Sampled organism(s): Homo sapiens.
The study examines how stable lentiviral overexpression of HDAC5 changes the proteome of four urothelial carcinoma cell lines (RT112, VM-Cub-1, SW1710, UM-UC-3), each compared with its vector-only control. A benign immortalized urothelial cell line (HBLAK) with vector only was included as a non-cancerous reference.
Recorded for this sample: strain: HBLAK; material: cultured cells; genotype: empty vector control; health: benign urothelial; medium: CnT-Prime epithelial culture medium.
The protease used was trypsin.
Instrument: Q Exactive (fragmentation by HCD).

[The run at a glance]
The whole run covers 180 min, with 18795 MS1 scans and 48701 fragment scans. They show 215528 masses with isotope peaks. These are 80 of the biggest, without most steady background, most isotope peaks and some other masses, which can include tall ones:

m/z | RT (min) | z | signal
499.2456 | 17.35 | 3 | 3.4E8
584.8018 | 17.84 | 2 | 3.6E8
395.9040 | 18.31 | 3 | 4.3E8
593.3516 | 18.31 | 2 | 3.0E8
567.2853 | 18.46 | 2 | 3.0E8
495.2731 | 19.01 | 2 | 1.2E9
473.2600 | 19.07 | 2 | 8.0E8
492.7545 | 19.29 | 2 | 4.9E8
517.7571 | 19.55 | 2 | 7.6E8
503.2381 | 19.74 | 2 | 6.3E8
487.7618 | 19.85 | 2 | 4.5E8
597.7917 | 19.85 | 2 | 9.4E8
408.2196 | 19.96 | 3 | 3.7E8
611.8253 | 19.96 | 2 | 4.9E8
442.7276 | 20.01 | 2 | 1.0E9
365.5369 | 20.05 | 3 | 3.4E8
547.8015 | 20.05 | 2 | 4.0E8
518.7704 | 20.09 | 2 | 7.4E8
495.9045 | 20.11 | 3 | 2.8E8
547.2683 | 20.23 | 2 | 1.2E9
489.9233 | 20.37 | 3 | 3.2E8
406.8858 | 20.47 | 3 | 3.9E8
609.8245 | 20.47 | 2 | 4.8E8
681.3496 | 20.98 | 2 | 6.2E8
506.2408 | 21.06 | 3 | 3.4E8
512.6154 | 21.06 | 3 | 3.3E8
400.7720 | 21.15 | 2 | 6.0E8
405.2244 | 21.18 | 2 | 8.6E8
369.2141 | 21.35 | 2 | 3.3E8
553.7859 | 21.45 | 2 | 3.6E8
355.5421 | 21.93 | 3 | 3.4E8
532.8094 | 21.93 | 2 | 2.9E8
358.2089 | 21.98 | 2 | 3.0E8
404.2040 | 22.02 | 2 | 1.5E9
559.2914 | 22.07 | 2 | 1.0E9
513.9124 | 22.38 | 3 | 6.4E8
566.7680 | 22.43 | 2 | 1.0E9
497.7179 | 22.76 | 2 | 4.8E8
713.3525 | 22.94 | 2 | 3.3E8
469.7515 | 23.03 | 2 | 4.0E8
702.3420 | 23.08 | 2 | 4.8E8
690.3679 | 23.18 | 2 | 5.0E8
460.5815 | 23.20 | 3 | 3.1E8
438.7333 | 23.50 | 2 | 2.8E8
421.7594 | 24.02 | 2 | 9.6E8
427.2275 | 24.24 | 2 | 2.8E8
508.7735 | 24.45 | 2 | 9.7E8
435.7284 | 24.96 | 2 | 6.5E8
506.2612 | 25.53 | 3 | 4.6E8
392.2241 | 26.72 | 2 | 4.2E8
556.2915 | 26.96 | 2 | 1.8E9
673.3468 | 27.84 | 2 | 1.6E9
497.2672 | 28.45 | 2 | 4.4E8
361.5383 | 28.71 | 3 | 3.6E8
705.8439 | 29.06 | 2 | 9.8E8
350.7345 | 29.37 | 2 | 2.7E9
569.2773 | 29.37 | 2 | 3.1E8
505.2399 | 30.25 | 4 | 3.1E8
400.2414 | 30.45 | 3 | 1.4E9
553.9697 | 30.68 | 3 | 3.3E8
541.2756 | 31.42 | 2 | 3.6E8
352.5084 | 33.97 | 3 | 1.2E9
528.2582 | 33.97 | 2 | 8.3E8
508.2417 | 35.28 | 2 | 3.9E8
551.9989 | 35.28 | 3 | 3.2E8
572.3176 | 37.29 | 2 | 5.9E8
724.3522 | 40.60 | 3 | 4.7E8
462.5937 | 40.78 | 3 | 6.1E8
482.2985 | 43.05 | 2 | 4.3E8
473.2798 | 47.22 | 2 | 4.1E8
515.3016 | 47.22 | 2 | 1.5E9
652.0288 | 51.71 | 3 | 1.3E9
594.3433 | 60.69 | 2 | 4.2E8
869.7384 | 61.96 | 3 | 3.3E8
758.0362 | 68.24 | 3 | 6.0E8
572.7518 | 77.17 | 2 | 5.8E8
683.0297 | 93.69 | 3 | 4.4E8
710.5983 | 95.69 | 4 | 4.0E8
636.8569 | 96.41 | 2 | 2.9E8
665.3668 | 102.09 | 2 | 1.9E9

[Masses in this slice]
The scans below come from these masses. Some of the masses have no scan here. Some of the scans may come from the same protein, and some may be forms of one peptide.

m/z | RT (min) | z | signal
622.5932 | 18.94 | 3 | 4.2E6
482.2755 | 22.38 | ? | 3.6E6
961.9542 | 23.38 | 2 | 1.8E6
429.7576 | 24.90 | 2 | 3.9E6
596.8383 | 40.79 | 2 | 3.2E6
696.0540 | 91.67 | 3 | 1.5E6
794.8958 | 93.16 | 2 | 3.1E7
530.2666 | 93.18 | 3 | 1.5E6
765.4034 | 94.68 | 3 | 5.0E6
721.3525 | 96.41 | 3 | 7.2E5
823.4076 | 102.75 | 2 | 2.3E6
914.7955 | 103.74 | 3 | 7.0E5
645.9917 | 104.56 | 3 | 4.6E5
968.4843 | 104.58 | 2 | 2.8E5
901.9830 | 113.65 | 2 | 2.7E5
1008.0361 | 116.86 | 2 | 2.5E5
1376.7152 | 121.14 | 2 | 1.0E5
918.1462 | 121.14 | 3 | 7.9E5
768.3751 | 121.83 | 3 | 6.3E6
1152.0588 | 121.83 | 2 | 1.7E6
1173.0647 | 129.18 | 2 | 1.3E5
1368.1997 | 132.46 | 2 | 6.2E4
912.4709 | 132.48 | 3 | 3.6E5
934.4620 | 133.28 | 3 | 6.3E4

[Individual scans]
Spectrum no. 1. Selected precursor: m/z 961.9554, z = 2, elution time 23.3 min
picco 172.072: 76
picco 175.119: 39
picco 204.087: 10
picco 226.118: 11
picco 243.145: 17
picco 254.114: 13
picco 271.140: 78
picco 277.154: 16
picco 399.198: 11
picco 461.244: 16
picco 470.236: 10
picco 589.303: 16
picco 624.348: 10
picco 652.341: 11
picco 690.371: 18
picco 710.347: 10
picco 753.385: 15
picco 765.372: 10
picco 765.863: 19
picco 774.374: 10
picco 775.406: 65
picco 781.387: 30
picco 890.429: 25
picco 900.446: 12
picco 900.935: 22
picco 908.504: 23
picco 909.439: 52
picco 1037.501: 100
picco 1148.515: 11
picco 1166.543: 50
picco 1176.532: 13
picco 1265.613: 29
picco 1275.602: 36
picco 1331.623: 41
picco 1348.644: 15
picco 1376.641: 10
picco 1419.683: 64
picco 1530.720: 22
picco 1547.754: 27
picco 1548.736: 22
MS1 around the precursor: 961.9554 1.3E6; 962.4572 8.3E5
Fragment matches: -
Top hit: no reliable match

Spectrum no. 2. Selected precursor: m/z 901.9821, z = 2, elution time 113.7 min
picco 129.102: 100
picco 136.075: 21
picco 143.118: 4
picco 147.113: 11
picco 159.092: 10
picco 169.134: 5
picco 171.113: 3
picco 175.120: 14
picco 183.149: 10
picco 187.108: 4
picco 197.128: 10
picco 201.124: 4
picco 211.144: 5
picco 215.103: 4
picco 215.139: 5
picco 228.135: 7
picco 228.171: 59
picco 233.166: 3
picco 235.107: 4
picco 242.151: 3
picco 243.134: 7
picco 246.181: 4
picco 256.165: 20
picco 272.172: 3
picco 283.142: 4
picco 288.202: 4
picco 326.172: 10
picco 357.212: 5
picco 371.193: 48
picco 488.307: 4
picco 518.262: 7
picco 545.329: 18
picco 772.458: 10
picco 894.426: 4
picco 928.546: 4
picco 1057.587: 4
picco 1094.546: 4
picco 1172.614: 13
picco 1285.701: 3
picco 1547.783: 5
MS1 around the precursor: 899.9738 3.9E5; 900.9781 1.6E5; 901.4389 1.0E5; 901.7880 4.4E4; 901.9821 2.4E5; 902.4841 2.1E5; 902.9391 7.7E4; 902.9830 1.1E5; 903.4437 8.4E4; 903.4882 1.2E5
Fragment matches: 147.11: y1 +K, 246.18: y2 +V, 488.31: y4 +LE, 545.33: y5 +G, 772.46: y7 +NI, 928.55: y9 +GV, 1057.59: y10 +E, 1172.61: y11 +D, 1285.70: y12 +I, 1547.78: y14 +DF, 256.17: b2 +[+57.0215]-VV, 371.19: b3 +D, 518.26: b4 +F, 357.21: y3-H2O, 129.10: a1, 228.17: a2, 143.12: internal-IG-CO, 171.11: internal-IG, 187.11: internal-VD-CO, 215.10: internal-VD, 215.14: internal-LE-CO, 228.14: internal-NI, 243.13: internal-LE
Top hit: [+57.0215]-VVDFIDEGVNIGLEVK, 70%

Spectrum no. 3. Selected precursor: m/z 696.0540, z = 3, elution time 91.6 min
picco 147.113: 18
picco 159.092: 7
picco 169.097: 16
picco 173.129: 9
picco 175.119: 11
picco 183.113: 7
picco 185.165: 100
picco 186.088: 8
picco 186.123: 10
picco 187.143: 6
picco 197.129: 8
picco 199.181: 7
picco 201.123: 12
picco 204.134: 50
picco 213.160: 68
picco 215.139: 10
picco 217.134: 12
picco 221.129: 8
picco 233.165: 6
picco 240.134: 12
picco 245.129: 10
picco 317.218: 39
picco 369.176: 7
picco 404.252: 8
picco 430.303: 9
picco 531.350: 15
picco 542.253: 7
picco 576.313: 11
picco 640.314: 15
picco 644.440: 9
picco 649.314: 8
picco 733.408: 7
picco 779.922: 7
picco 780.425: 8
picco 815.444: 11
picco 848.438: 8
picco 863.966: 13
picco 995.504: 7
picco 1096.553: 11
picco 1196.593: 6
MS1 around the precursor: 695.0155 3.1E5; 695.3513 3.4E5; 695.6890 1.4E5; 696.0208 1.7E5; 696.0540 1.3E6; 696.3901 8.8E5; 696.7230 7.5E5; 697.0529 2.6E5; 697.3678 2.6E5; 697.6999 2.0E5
Fragment matches: 147.11: y1 +K, 204.13: y2 +G, 317.22: y3 +I, 430.30: y4 +I, 531.35: y5 +T, 644.44: y6 +I, 779.92: y14++, 815.44: y15++ +A, 863.97: y16++ +P, 576.31: y16+++, 213.16: b2 +VI, 186.12: y2-H2O, 1196.59: b11-H2O, 185.17: a2, 169.10: internal-PA, 187.14: internal-IT-CO, 197.13: internal-IT-H2O, 215.14: internal-IT, 217.13: internal-FP-CO, 240.13: internal-PAA, 245.13: internal-FP, 369.18: internal-PAAE, 780.43: y14++ M+1
Top hit: VIFPAAEDKDQDLITIIGK, 99%

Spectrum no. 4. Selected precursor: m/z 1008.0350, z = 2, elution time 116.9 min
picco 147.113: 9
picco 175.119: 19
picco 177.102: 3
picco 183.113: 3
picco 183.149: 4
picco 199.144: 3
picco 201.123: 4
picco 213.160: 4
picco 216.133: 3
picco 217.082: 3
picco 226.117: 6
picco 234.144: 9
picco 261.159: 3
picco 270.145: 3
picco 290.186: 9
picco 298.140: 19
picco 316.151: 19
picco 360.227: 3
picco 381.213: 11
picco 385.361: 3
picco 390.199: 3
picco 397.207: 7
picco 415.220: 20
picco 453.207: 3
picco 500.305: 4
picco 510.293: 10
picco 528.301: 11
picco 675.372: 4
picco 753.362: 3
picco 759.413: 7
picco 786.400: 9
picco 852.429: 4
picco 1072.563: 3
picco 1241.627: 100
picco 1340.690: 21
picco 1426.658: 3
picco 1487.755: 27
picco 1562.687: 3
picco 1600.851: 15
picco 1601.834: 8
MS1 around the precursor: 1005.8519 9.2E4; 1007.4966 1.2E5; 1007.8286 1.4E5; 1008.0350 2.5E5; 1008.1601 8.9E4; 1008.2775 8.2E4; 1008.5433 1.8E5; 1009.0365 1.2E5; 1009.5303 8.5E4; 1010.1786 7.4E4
Fragment matches: 175.12: y1 +R, 759.41: y6, 1241.63: y10, 1340.69: y11 +V, 1487.76: y12 +F, 1600.85: y13 +L, 217.08: b2 +N[+0.9840]T, 316.15: b3 +V, 415.22: b4 +V, 528.30: b5 +L, 675.37: b6 +F, 298.14: b3-H2O, 397.21: b4-H2O, 510.29: b5-H2O, 500.31: a5, 183.11: internal-TV-H2O, 199.14: internal-VV, 201.12: internal-TV, 213.16: internal-VL, 226.12: internal-PQ, 261.16: internal-LF, 360.23: internal-VLF
Top hit: N[+0.9840]TVVLFVPQQEAWVVER, 98%

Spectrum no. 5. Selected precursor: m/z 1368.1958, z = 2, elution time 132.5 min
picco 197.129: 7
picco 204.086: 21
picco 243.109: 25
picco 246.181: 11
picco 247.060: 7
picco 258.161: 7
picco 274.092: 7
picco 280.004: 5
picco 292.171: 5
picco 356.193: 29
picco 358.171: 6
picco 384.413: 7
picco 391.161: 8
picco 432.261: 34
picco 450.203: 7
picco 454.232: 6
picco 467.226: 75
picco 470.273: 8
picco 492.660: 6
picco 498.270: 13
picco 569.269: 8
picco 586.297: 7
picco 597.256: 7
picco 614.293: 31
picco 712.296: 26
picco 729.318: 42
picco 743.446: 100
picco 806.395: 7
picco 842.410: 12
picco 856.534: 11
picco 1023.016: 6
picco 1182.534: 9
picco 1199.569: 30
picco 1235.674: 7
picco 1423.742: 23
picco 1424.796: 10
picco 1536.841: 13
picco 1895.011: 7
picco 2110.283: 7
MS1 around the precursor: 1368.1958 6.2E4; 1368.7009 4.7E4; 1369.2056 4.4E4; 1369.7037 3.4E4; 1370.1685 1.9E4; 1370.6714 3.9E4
Fragment matches: 246.18: y2 +VK, 432.26: y3 +W, 743.45: y6 +PTL, 856.53: y7 +L, 1235.67: y10 +SEY, 1423.74: y12 +TS, 1536.84: y13 +I, 467.23: b4, 614.29: b5 +F, 729.32: b6 +D, 842.41: b7 +L, 1199.57: b11, 450.20: b4-NH3, 597.26: b5-NH3, 712.30: b6-NH3, 1182.53: b11-NH3, 197.13: a2, 586.30: a5, 243.11: internal-NQ, 356.19: internal-INQ, 358.17: internal-SGNV, 391.16: internal-QFD, 498.27: internal-PTLW
Top hit: [-17.0265]-QINQFDLSGNVITSSEYLPTLWVK, 90%

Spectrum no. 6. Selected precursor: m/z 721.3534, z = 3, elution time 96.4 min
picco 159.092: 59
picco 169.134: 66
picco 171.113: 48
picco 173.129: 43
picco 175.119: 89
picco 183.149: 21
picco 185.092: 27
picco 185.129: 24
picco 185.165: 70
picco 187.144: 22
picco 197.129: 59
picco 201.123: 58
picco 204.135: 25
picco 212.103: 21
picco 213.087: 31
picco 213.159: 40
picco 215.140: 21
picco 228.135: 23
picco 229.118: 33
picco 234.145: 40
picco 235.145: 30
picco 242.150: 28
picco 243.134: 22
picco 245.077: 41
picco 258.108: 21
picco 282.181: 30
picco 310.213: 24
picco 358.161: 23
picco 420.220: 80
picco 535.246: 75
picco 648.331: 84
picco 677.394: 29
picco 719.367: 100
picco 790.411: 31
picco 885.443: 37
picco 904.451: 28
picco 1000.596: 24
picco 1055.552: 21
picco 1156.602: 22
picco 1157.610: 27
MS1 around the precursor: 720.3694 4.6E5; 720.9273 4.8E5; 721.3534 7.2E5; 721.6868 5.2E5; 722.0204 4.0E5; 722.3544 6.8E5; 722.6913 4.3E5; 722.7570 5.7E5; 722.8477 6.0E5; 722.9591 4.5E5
Fragment matches: 175.12: y1 +R, 420.22: y4 +SAS, 535.25: y5 +D, 648.33: y6 +L, 719.37: y7 +A, 790.41: y8 +A, 904.45: y9 +N, 213.16: b2 +VI, 282.18: b3-H2O, 185.17: a2, 358.16: internal-LDE
Top hit: VISLQEC[+57.0215]LDEANAALDSASR, 90%

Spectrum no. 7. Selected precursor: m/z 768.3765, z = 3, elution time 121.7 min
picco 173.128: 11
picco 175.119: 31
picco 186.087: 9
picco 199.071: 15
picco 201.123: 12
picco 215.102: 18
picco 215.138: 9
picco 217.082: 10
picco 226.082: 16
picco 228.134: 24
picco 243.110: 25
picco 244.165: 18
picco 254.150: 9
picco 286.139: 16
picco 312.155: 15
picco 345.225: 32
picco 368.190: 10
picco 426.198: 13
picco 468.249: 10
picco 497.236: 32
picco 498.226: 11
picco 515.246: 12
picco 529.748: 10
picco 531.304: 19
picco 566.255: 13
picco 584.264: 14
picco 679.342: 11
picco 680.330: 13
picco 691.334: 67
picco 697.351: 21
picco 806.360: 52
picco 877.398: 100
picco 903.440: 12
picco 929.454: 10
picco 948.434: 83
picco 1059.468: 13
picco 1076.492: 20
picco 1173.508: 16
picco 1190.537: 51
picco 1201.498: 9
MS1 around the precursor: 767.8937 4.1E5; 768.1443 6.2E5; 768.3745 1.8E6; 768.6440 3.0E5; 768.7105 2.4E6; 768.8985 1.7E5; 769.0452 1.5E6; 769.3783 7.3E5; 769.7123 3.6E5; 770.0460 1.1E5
Fragment matches: 175.12: y1 +R, 345.23: y3 +GI, 531.30: y4 +W, 691.33: y5 +C[+57.0215], 806.36: y6 +D, 877.40: y7 +A, 948.43: y8 +A, 1076.49: y9 +Q, 1190.54: y10 +N, 217.08: b2 +ES, 515.25: b5 +LNA, 929.45: b9, 1059.47: y9-NH3, 529.75: y9-H2O++, 1173.51: y10-NH3, 199.07: b2-H2O, 312.16: b3-H2O, 426.20: b4-H2O, 497.24: b5-H2O, 584.26: b6-H2O, 697.35: b7-H2O, 173.13: internal-SL-CO, 186.09: internal-NA, 201.12: internal-SL, 215.10: internal-VD, 228.13: internal-LN, 243.11: internal-NQ, 286.14: internal-VDA
Top hit: ESLNASIVDAINQAADC[+57.0215]WGIR, 99%

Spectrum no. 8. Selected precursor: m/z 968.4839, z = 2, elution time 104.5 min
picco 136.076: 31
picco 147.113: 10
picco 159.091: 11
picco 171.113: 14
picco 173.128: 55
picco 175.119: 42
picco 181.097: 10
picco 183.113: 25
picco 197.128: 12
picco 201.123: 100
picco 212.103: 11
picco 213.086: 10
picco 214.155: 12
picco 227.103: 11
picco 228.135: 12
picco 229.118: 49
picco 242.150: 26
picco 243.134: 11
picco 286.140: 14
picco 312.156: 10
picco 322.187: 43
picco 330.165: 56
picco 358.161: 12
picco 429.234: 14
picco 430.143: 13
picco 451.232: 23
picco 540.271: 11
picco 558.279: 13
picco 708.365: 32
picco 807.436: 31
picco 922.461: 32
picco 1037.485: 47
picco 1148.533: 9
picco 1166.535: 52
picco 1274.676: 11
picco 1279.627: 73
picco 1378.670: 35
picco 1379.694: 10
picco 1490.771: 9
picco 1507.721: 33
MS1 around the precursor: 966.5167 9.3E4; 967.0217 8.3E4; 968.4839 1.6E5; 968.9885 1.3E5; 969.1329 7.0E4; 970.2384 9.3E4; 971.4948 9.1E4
Fragment matches: 175.12: y1 +R, 322.19: y2 +F, 451.23: y3 +E, 708.37: y6 +SAV, 807.44: y7 +V, 922.46: y8 +D, 1037.49: y9 +D, 1166.54: y10 +E, 1279.63: y11 +L, 1378.67: y12 +V, 1507.72: y13 +E, 201.12: b2 +SL, 330.17: b3 +E, 429.23: b4 +V, 558.28: b5 +E, 1148.53: y10-H2O, 183.11: b2-H2O, 312.16: b3-H2O, 540.27: b5-H2O, 173.13: a2, 171.11: internal-AV, 229.12: internal-EV, 243.13: internal-LE, 358.16: internal-EVE
Top hit: SLEVEVLEDDVSAVEFR, 99%

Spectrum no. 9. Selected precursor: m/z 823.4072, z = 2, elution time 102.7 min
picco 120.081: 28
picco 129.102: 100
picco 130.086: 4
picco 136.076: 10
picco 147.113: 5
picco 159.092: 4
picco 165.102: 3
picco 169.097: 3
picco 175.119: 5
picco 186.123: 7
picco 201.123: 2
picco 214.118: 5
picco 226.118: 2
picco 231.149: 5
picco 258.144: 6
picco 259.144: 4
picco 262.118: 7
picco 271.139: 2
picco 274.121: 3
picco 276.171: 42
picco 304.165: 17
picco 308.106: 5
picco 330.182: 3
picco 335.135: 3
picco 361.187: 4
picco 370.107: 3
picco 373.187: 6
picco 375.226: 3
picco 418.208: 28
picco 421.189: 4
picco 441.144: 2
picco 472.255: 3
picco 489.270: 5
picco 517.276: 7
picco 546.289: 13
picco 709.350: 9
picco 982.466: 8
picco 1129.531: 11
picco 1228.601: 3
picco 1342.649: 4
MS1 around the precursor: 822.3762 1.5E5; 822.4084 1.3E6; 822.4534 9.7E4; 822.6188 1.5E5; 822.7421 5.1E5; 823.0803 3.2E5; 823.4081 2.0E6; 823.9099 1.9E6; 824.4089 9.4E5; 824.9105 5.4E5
Fragment matches: 147.11: y1 +K, 375.23: y3 +VE, 489.27: y4 +N, 546.29: y5 +G, 709.35: y6 +Y, 982.47: y8 +C[+57.0215]L, 1129.53: y9 +F, 1228.60: y10 +V, 1342.65: y11 +N, 304.17: b2 +[+57.0215]-VF, 418.21: b3 +N, 517.28: b4 +V, 130.09: y1-NH3, 258.14: y2-H2O, 129.10: a1, 276.17: a2, 186.12: internal-NV-CO, 214.12: internal-NV, 262.12: internal-FN, 271.14: internal-GNV, 274.12: internal-C[+57.0215]L, 308.11: internal-FC[+57.0215], 335.14: internal-YGN, 361.19: internal-FNV, 421.19: internal-FC[+57.0215]L, 120.08: imm(F), 136.08: imm(Y)
Top hit: [+57.0215]-VFNVFC[+57.0215]LYGNVEK, 70%

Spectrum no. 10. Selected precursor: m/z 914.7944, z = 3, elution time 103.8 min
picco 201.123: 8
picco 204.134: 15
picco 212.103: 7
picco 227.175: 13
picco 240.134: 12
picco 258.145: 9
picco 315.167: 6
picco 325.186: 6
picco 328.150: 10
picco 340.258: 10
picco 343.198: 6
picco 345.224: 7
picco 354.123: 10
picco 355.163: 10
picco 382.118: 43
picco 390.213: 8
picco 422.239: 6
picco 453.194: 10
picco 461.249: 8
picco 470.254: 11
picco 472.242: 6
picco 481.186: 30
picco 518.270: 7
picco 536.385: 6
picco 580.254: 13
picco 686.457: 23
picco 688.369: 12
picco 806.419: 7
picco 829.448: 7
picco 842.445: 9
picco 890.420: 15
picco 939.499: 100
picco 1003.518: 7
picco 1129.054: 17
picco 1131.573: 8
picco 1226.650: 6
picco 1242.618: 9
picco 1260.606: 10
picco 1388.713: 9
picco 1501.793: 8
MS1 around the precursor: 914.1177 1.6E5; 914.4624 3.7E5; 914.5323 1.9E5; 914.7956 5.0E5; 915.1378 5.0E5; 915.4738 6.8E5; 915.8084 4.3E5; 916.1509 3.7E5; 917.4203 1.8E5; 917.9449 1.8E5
Fragment matches: 345.22: y3 +AVR, 688.37: y6 +IDD, 890.42: y8 +SD, 1003.52: y9 +I, 1131.57: y10 +Q, 1260.61: y11 +E, 1388.71: y12 +K, 1501.79: y13 +L, 1129.05: y19++, 1242.62: y21++ +LN, 258.15: b3 +GIS, 806.42: y14-H2O++, 240.13: b3-H2O, 315.17: internal-SLN, 325.19: internal-LNP, 355.16: internal-PEQ
Top hit: GISLNPEQWSQLKEQISDIDDAVR with an M+1 precursor, 50% or GISLN[+0.9840]PEQWSQLKEQISDIDDAVR, 40%

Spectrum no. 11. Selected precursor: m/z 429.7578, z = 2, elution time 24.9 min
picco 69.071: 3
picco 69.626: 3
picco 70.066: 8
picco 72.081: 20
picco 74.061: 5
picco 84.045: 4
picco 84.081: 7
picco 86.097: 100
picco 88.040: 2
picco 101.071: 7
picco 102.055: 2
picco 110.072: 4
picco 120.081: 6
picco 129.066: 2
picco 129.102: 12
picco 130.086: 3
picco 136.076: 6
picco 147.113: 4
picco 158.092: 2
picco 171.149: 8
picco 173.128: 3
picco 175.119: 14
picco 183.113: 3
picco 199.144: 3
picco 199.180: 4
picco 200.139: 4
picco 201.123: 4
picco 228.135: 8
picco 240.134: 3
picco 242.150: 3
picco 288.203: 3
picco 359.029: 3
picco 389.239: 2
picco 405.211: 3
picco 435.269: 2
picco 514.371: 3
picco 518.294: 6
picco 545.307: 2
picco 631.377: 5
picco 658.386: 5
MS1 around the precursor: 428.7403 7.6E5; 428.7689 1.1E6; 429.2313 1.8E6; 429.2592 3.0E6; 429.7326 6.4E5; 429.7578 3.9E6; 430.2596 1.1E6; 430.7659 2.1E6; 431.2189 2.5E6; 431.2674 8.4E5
Fragment matches: 175.12: y1 +R, 405.21: y3 +TE, 518.29: y4 +I, 631.38: y5 +L, 228.14: b3 +GGI, 158.09: y1-NH3, 200.14: a3, 74.06: imm(T), 84.05: imm(E-H2O), 86.10: imm(L/I), 102.06: imm(E)
Top hit: GGILITER, 60%

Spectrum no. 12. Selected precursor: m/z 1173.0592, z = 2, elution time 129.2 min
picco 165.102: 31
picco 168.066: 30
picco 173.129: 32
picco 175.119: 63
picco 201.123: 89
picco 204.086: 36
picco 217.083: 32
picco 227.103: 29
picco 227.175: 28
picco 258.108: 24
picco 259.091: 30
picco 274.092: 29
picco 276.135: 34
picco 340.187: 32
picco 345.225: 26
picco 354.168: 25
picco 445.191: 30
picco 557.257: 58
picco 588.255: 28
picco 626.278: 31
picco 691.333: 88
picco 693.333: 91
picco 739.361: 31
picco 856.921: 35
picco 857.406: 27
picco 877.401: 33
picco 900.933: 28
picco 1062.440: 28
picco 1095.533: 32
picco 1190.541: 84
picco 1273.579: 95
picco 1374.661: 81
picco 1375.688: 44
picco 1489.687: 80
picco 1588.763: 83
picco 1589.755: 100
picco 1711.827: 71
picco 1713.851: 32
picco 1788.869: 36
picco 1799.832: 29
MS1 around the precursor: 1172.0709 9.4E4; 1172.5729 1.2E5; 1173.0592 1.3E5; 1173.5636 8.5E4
Compared with scan 7, the neutral mass is about 42.00 Da heavier. Recurring here: that scan's y1, y3, y5, y7 and y10.
Fragment matches: 175.12: y1 +R, 345.23: y3 +GI, 691.33: y5 +C[+57.0215]W, 877.40: y7 +AD, 1190.54: y10 +NQA, 1374.66: y12 +AI, 1489.69: y13 +D, 1588.76: y14 +V, 1788.87: y16 +SI, 259.09: b2 +[+42.0106]-ES, 557.26: b5 +LNA, 354.17: b3-H2O, 626.28: b6-H2O, 739.36: b7-H2O, 173.13: internal-SL-CO, 201.12: internal-SL, 258.11: internal-AAD, 1589.76: y14 M+1
Top hit: [+42.0106]-ESLNASIVDAINQAADC[+57.0215]WGIR, 80%

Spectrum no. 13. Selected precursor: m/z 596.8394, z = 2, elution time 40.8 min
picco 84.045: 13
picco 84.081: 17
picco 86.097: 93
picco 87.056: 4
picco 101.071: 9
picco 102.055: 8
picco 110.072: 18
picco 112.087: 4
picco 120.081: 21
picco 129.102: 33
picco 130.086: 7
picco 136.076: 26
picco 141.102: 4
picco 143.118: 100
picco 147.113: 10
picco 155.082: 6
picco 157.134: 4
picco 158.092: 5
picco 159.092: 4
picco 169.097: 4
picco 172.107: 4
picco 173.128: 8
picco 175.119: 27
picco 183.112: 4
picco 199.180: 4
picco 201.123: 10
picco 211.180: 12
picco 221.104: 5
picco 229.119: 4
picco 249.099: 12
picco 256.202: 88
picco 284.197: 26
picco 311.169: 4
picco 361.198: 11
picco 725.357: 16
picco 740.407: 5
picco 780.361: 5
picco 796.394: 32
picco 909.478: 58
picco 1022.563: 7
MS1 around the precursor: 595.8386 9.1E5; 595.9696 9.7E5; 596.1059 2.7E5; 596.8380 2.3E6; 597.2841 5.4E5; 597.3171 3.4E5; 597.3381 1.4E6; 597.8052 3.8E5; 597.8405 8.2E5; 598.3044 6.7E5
Fragment matches: 175.12: y1 +R, 725.36: y7, 796.39: y8 +A, 909.48: y9 +I, 1022.56: y10 +I, 284.20: b2 +[+57.0215]-LI, 158.09: y1-NH3, 143.12: a1, 256.20: a2, 86.10: imm(L/I), 112.09: imm(R-NH3), 136.08: imm(Y)
Top hit: [+57.0215]-LIIAGTSAYAR, 85%

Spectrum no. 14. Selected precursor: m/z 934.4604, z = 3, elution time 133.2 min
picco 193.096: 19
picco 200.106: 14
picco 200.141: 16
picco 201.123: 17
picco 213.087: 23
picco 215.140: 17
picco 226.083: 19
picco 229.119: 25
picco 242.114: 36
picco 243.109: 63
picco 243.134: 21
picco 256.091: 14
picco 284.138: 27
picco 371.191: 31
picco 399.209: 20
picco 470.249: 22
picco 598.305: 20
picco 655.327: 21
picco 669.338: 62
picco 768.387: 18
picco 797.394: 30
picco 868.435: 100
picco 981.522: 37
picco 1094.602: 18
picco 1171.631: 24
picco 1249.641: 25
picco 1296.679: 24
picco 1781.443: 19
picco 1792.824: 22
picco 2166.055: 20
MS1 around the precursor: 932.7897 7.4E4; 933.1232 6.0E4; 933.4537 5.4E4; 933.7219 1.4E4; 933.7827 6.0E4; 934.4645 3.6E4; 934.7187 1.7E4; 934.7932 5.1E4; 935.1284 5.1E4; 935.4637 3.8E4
Fragment matches: 399.21: y3 +HSR, 200.11: y3++, 470.25: y4 +A, 598.31: y5 +Q, 669.34: y6 +A, 797.39: y7 +Q, 868.44: y8 +A, 981.52: y9 +L, 1094.60: y10 +L, 1296.68: y12 +SD, 243.11: b2 +NQ, 226.08: b2-NH3, 201.12: internal-DL-CO, 215.14: internal-LE-CO, 229.12: internal-DL, 243.13: internal-LE, 284.14: internal-PW, 371.19: internal-LEQ
Top hit: NQPWLEQLFDSFSDLLAQAQAHSR, 90%

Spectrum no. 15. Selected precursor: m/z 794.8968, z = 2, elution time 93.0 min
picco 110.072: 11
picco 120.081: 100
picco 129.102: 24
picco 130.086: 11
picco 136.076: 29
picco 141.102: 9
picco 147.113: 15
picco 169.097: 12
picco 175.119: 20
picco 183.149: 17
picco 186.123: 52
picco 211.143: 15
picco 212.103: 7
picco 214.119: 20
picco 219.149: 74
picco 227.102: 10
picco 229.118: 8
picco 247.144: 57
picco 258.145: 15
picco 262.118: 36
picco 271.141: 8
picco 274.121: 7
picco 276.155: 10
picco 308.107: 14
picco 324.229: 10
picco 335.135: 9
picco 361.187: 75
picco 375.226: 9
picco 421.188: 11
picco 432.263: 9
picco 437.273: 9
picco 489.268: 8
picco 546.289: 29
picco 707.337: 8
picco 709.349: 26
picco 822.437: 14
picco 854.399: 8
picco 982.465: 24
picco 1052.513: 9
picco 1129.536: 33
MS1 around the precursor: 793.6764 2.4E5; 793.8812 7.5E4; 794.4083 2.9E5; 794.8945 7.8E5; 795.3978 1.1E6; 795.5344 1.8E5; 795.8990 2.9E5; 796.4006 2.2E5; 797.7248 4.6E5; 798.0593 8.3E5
Fragment matches: 147.11: y1 +K, 276.16: y2 +E, 375.23: y3 +V, 489.27: y4 +N, 546.29: y5 +G, 709.35: y6 +Y, 822.44: y7 +L, 982.47: y8 +C[+57.0215], 1129.54: y9 +F, 247.14: b2 +VF, 361.19: b3 +N, 129.10: y1-H2O, 130.09: y1-NH3, 258.15: y2-H2O, 219.15: a2, 186.12: internal-NV-CO, 214.12: internal-NV, 229.12: internal-VE, 262.12: internal-FN, 271.14: internal-GNV, 274.12: internal-C[+57.0215]L, 308.11: internal-FC[+57.0215], 335.14: internal-YGN, 421.19: internal-FC[+57.0215]L, 120.08: imm(F), 136.08: imm(Y)
Top hit: VFNVFC[+57.0215]LYGNVEK, 99%

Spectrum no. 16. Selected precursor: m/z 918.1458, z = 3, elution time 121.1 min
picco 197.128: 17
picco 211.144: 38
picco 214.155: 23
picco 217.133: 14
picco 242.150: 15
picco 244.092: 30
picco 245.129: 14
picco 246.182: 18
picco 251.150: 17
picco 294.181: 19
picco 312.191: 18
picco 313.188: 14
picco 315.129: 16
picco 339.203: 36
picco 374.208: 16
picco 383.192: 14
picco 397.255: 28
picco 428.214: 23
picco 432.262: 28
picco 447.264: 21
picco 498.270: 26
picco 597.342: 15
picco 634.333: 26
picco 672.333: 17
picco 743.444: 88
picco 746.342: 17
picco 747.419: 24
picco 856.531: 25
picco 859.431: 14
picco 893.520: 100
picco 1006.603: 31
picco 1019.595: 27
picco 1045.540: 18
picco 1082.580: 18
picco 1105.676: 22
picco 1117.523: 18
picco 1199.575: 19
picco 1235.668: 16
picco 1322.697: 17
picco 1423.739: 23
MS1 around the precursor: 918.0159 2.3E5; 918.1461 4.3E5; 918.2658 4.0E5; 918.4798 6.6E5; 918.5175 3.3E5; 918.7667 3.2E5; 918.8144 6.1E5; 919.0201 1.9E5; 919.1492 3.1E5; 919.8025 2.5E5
Compared with scan 5, the neutral mass is about 17.04 Da heavier. The peaks in common include scan 5's y2, y3, y6, y7, y10 and y12. Shifted by that mass: that scan's b6 to 746.34, b7 to 859.43.
Fragment matches: 246.18: y2 +VK, 432.26: y3 +W, 743.44: y6 +PTL, 856.53: y7 +L, 1019.60: y8 +Y, 1235.67: y10 +SE, 1322.70: y11 +S, 1423.74: y12 +T, 242.15: b2 +QI, 746.34: b6, 859.43: b7 +L, 1117.52: b10 +SGN, 1199.58: b11-NH3, 214.16: a2, 294.18: internal-LPT-H2O, 312.19: internal-LPT, 374.21: internal-YLP, 498.27: internal-PTLW, 597.34: internal-PTLWV
Top hit: QINQFDLSGNVITSSEYLPTLWVK, 99%

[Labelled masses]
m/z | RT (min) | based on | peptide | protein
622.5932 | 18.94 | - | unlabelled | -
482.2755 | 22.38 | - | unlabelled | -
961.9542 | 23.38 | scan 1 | unlabelled | -
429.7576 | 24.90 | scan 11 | GGILITER (uncertain) | -
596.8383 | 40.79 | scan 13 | [+57.0215]-LIIAGTSAYAR | SHMT2
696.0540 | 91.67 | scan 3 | VIFPAAEDKDQDLITIIGK | HDLBP
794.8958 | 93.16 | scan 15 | VFNVFC[+57.0215]LYGNVEK | HNRNPL
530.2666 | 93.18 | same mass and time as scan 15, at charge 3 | VFNVFC[+57.0215]LYGNVEK | HNRNPL
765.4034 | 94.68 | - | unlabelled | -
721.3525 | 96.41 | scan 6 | VISLQEC[+57.0215]LDEANAALDSASR | TRIP11
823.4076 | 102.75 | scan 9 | [+57.0215]-VFNVFC[+57.0215]LYGNVEK (uncertain) | HNRNPL, if the peptide is right
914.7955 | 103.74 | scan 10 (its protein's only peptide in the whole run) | GISLNPEQWSQLKEQISDIDDAVR with an M+1 precursor (modification uncertain) | SUB1 (rests on one peptide)
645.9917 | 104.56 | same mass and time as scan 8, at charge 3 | SLEVEVLEDDVSAVEFR | NOMO2 (or a close relative)
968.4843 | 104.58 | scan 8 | SLEVEVLEDDVSAVEFR | NOMO2 (or a close relative)
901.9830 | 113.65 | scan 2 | [+57.0215]-VVDFIDEGVNIGLEVK (uncertain) | SHMT2, if the peptide is right
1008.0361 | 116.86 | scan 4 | N[+0.9840]TVVLFVPQQEAWVVER | STOML2
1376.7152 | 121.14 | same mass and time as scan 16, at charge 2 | QINQFDLSGNVITSSEYLPTLWVK | NOMO2 (or a close relative)
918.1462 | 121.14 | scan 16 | QINQFDLSGNVITSSEYLPTLWVK | NOMO2 (or a close relative)
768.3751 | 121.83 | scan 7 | ESLNASIVDAINQAADC[+57.0215]WGIR | STOML2
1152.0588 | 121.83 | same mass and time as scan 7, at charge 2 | ESLNASIVDAINQAADC[+57.0215]WGIR | STOML2
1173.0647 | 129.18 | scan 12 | [+42.0106]-ESLNASIVDAINQAADC[+57.0215]WGIR (uncertain) | STOML2, if the peptide is right
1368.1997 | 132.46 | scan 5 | [-17.0265]-QINQFDLSGNVITSSEYLPTLWVK | NOMO2 (or a close relative)
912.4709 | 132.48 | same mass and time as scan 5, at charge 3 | [-17.0265]-QINQFDLSGNVITSSEYLPTLWVK | NOMO2 (or a close relative)
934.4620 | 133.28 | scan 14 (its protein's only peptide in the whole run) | NQPWLEQLFDSFSDLLAQAQAHSR | PRR12 (rests on one peptide)

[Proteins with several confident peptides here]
- Scans 4 and 7: 2 peptides of Stomatin-like protein 2, mitochondrial (STOML2, Q9UJZ1). These scans cover residues 35-51 and 151-171 of its 356 residues. Scan 12 may belong here too.
- Scans 5, 8 and 16: 2 peptides of BOS complex subunit NOMO2 (NOMO2, Q5JPE7). These scans cover residues 570-586 and 1053-1076 of its 1267 residues. Each could also come from a close relative.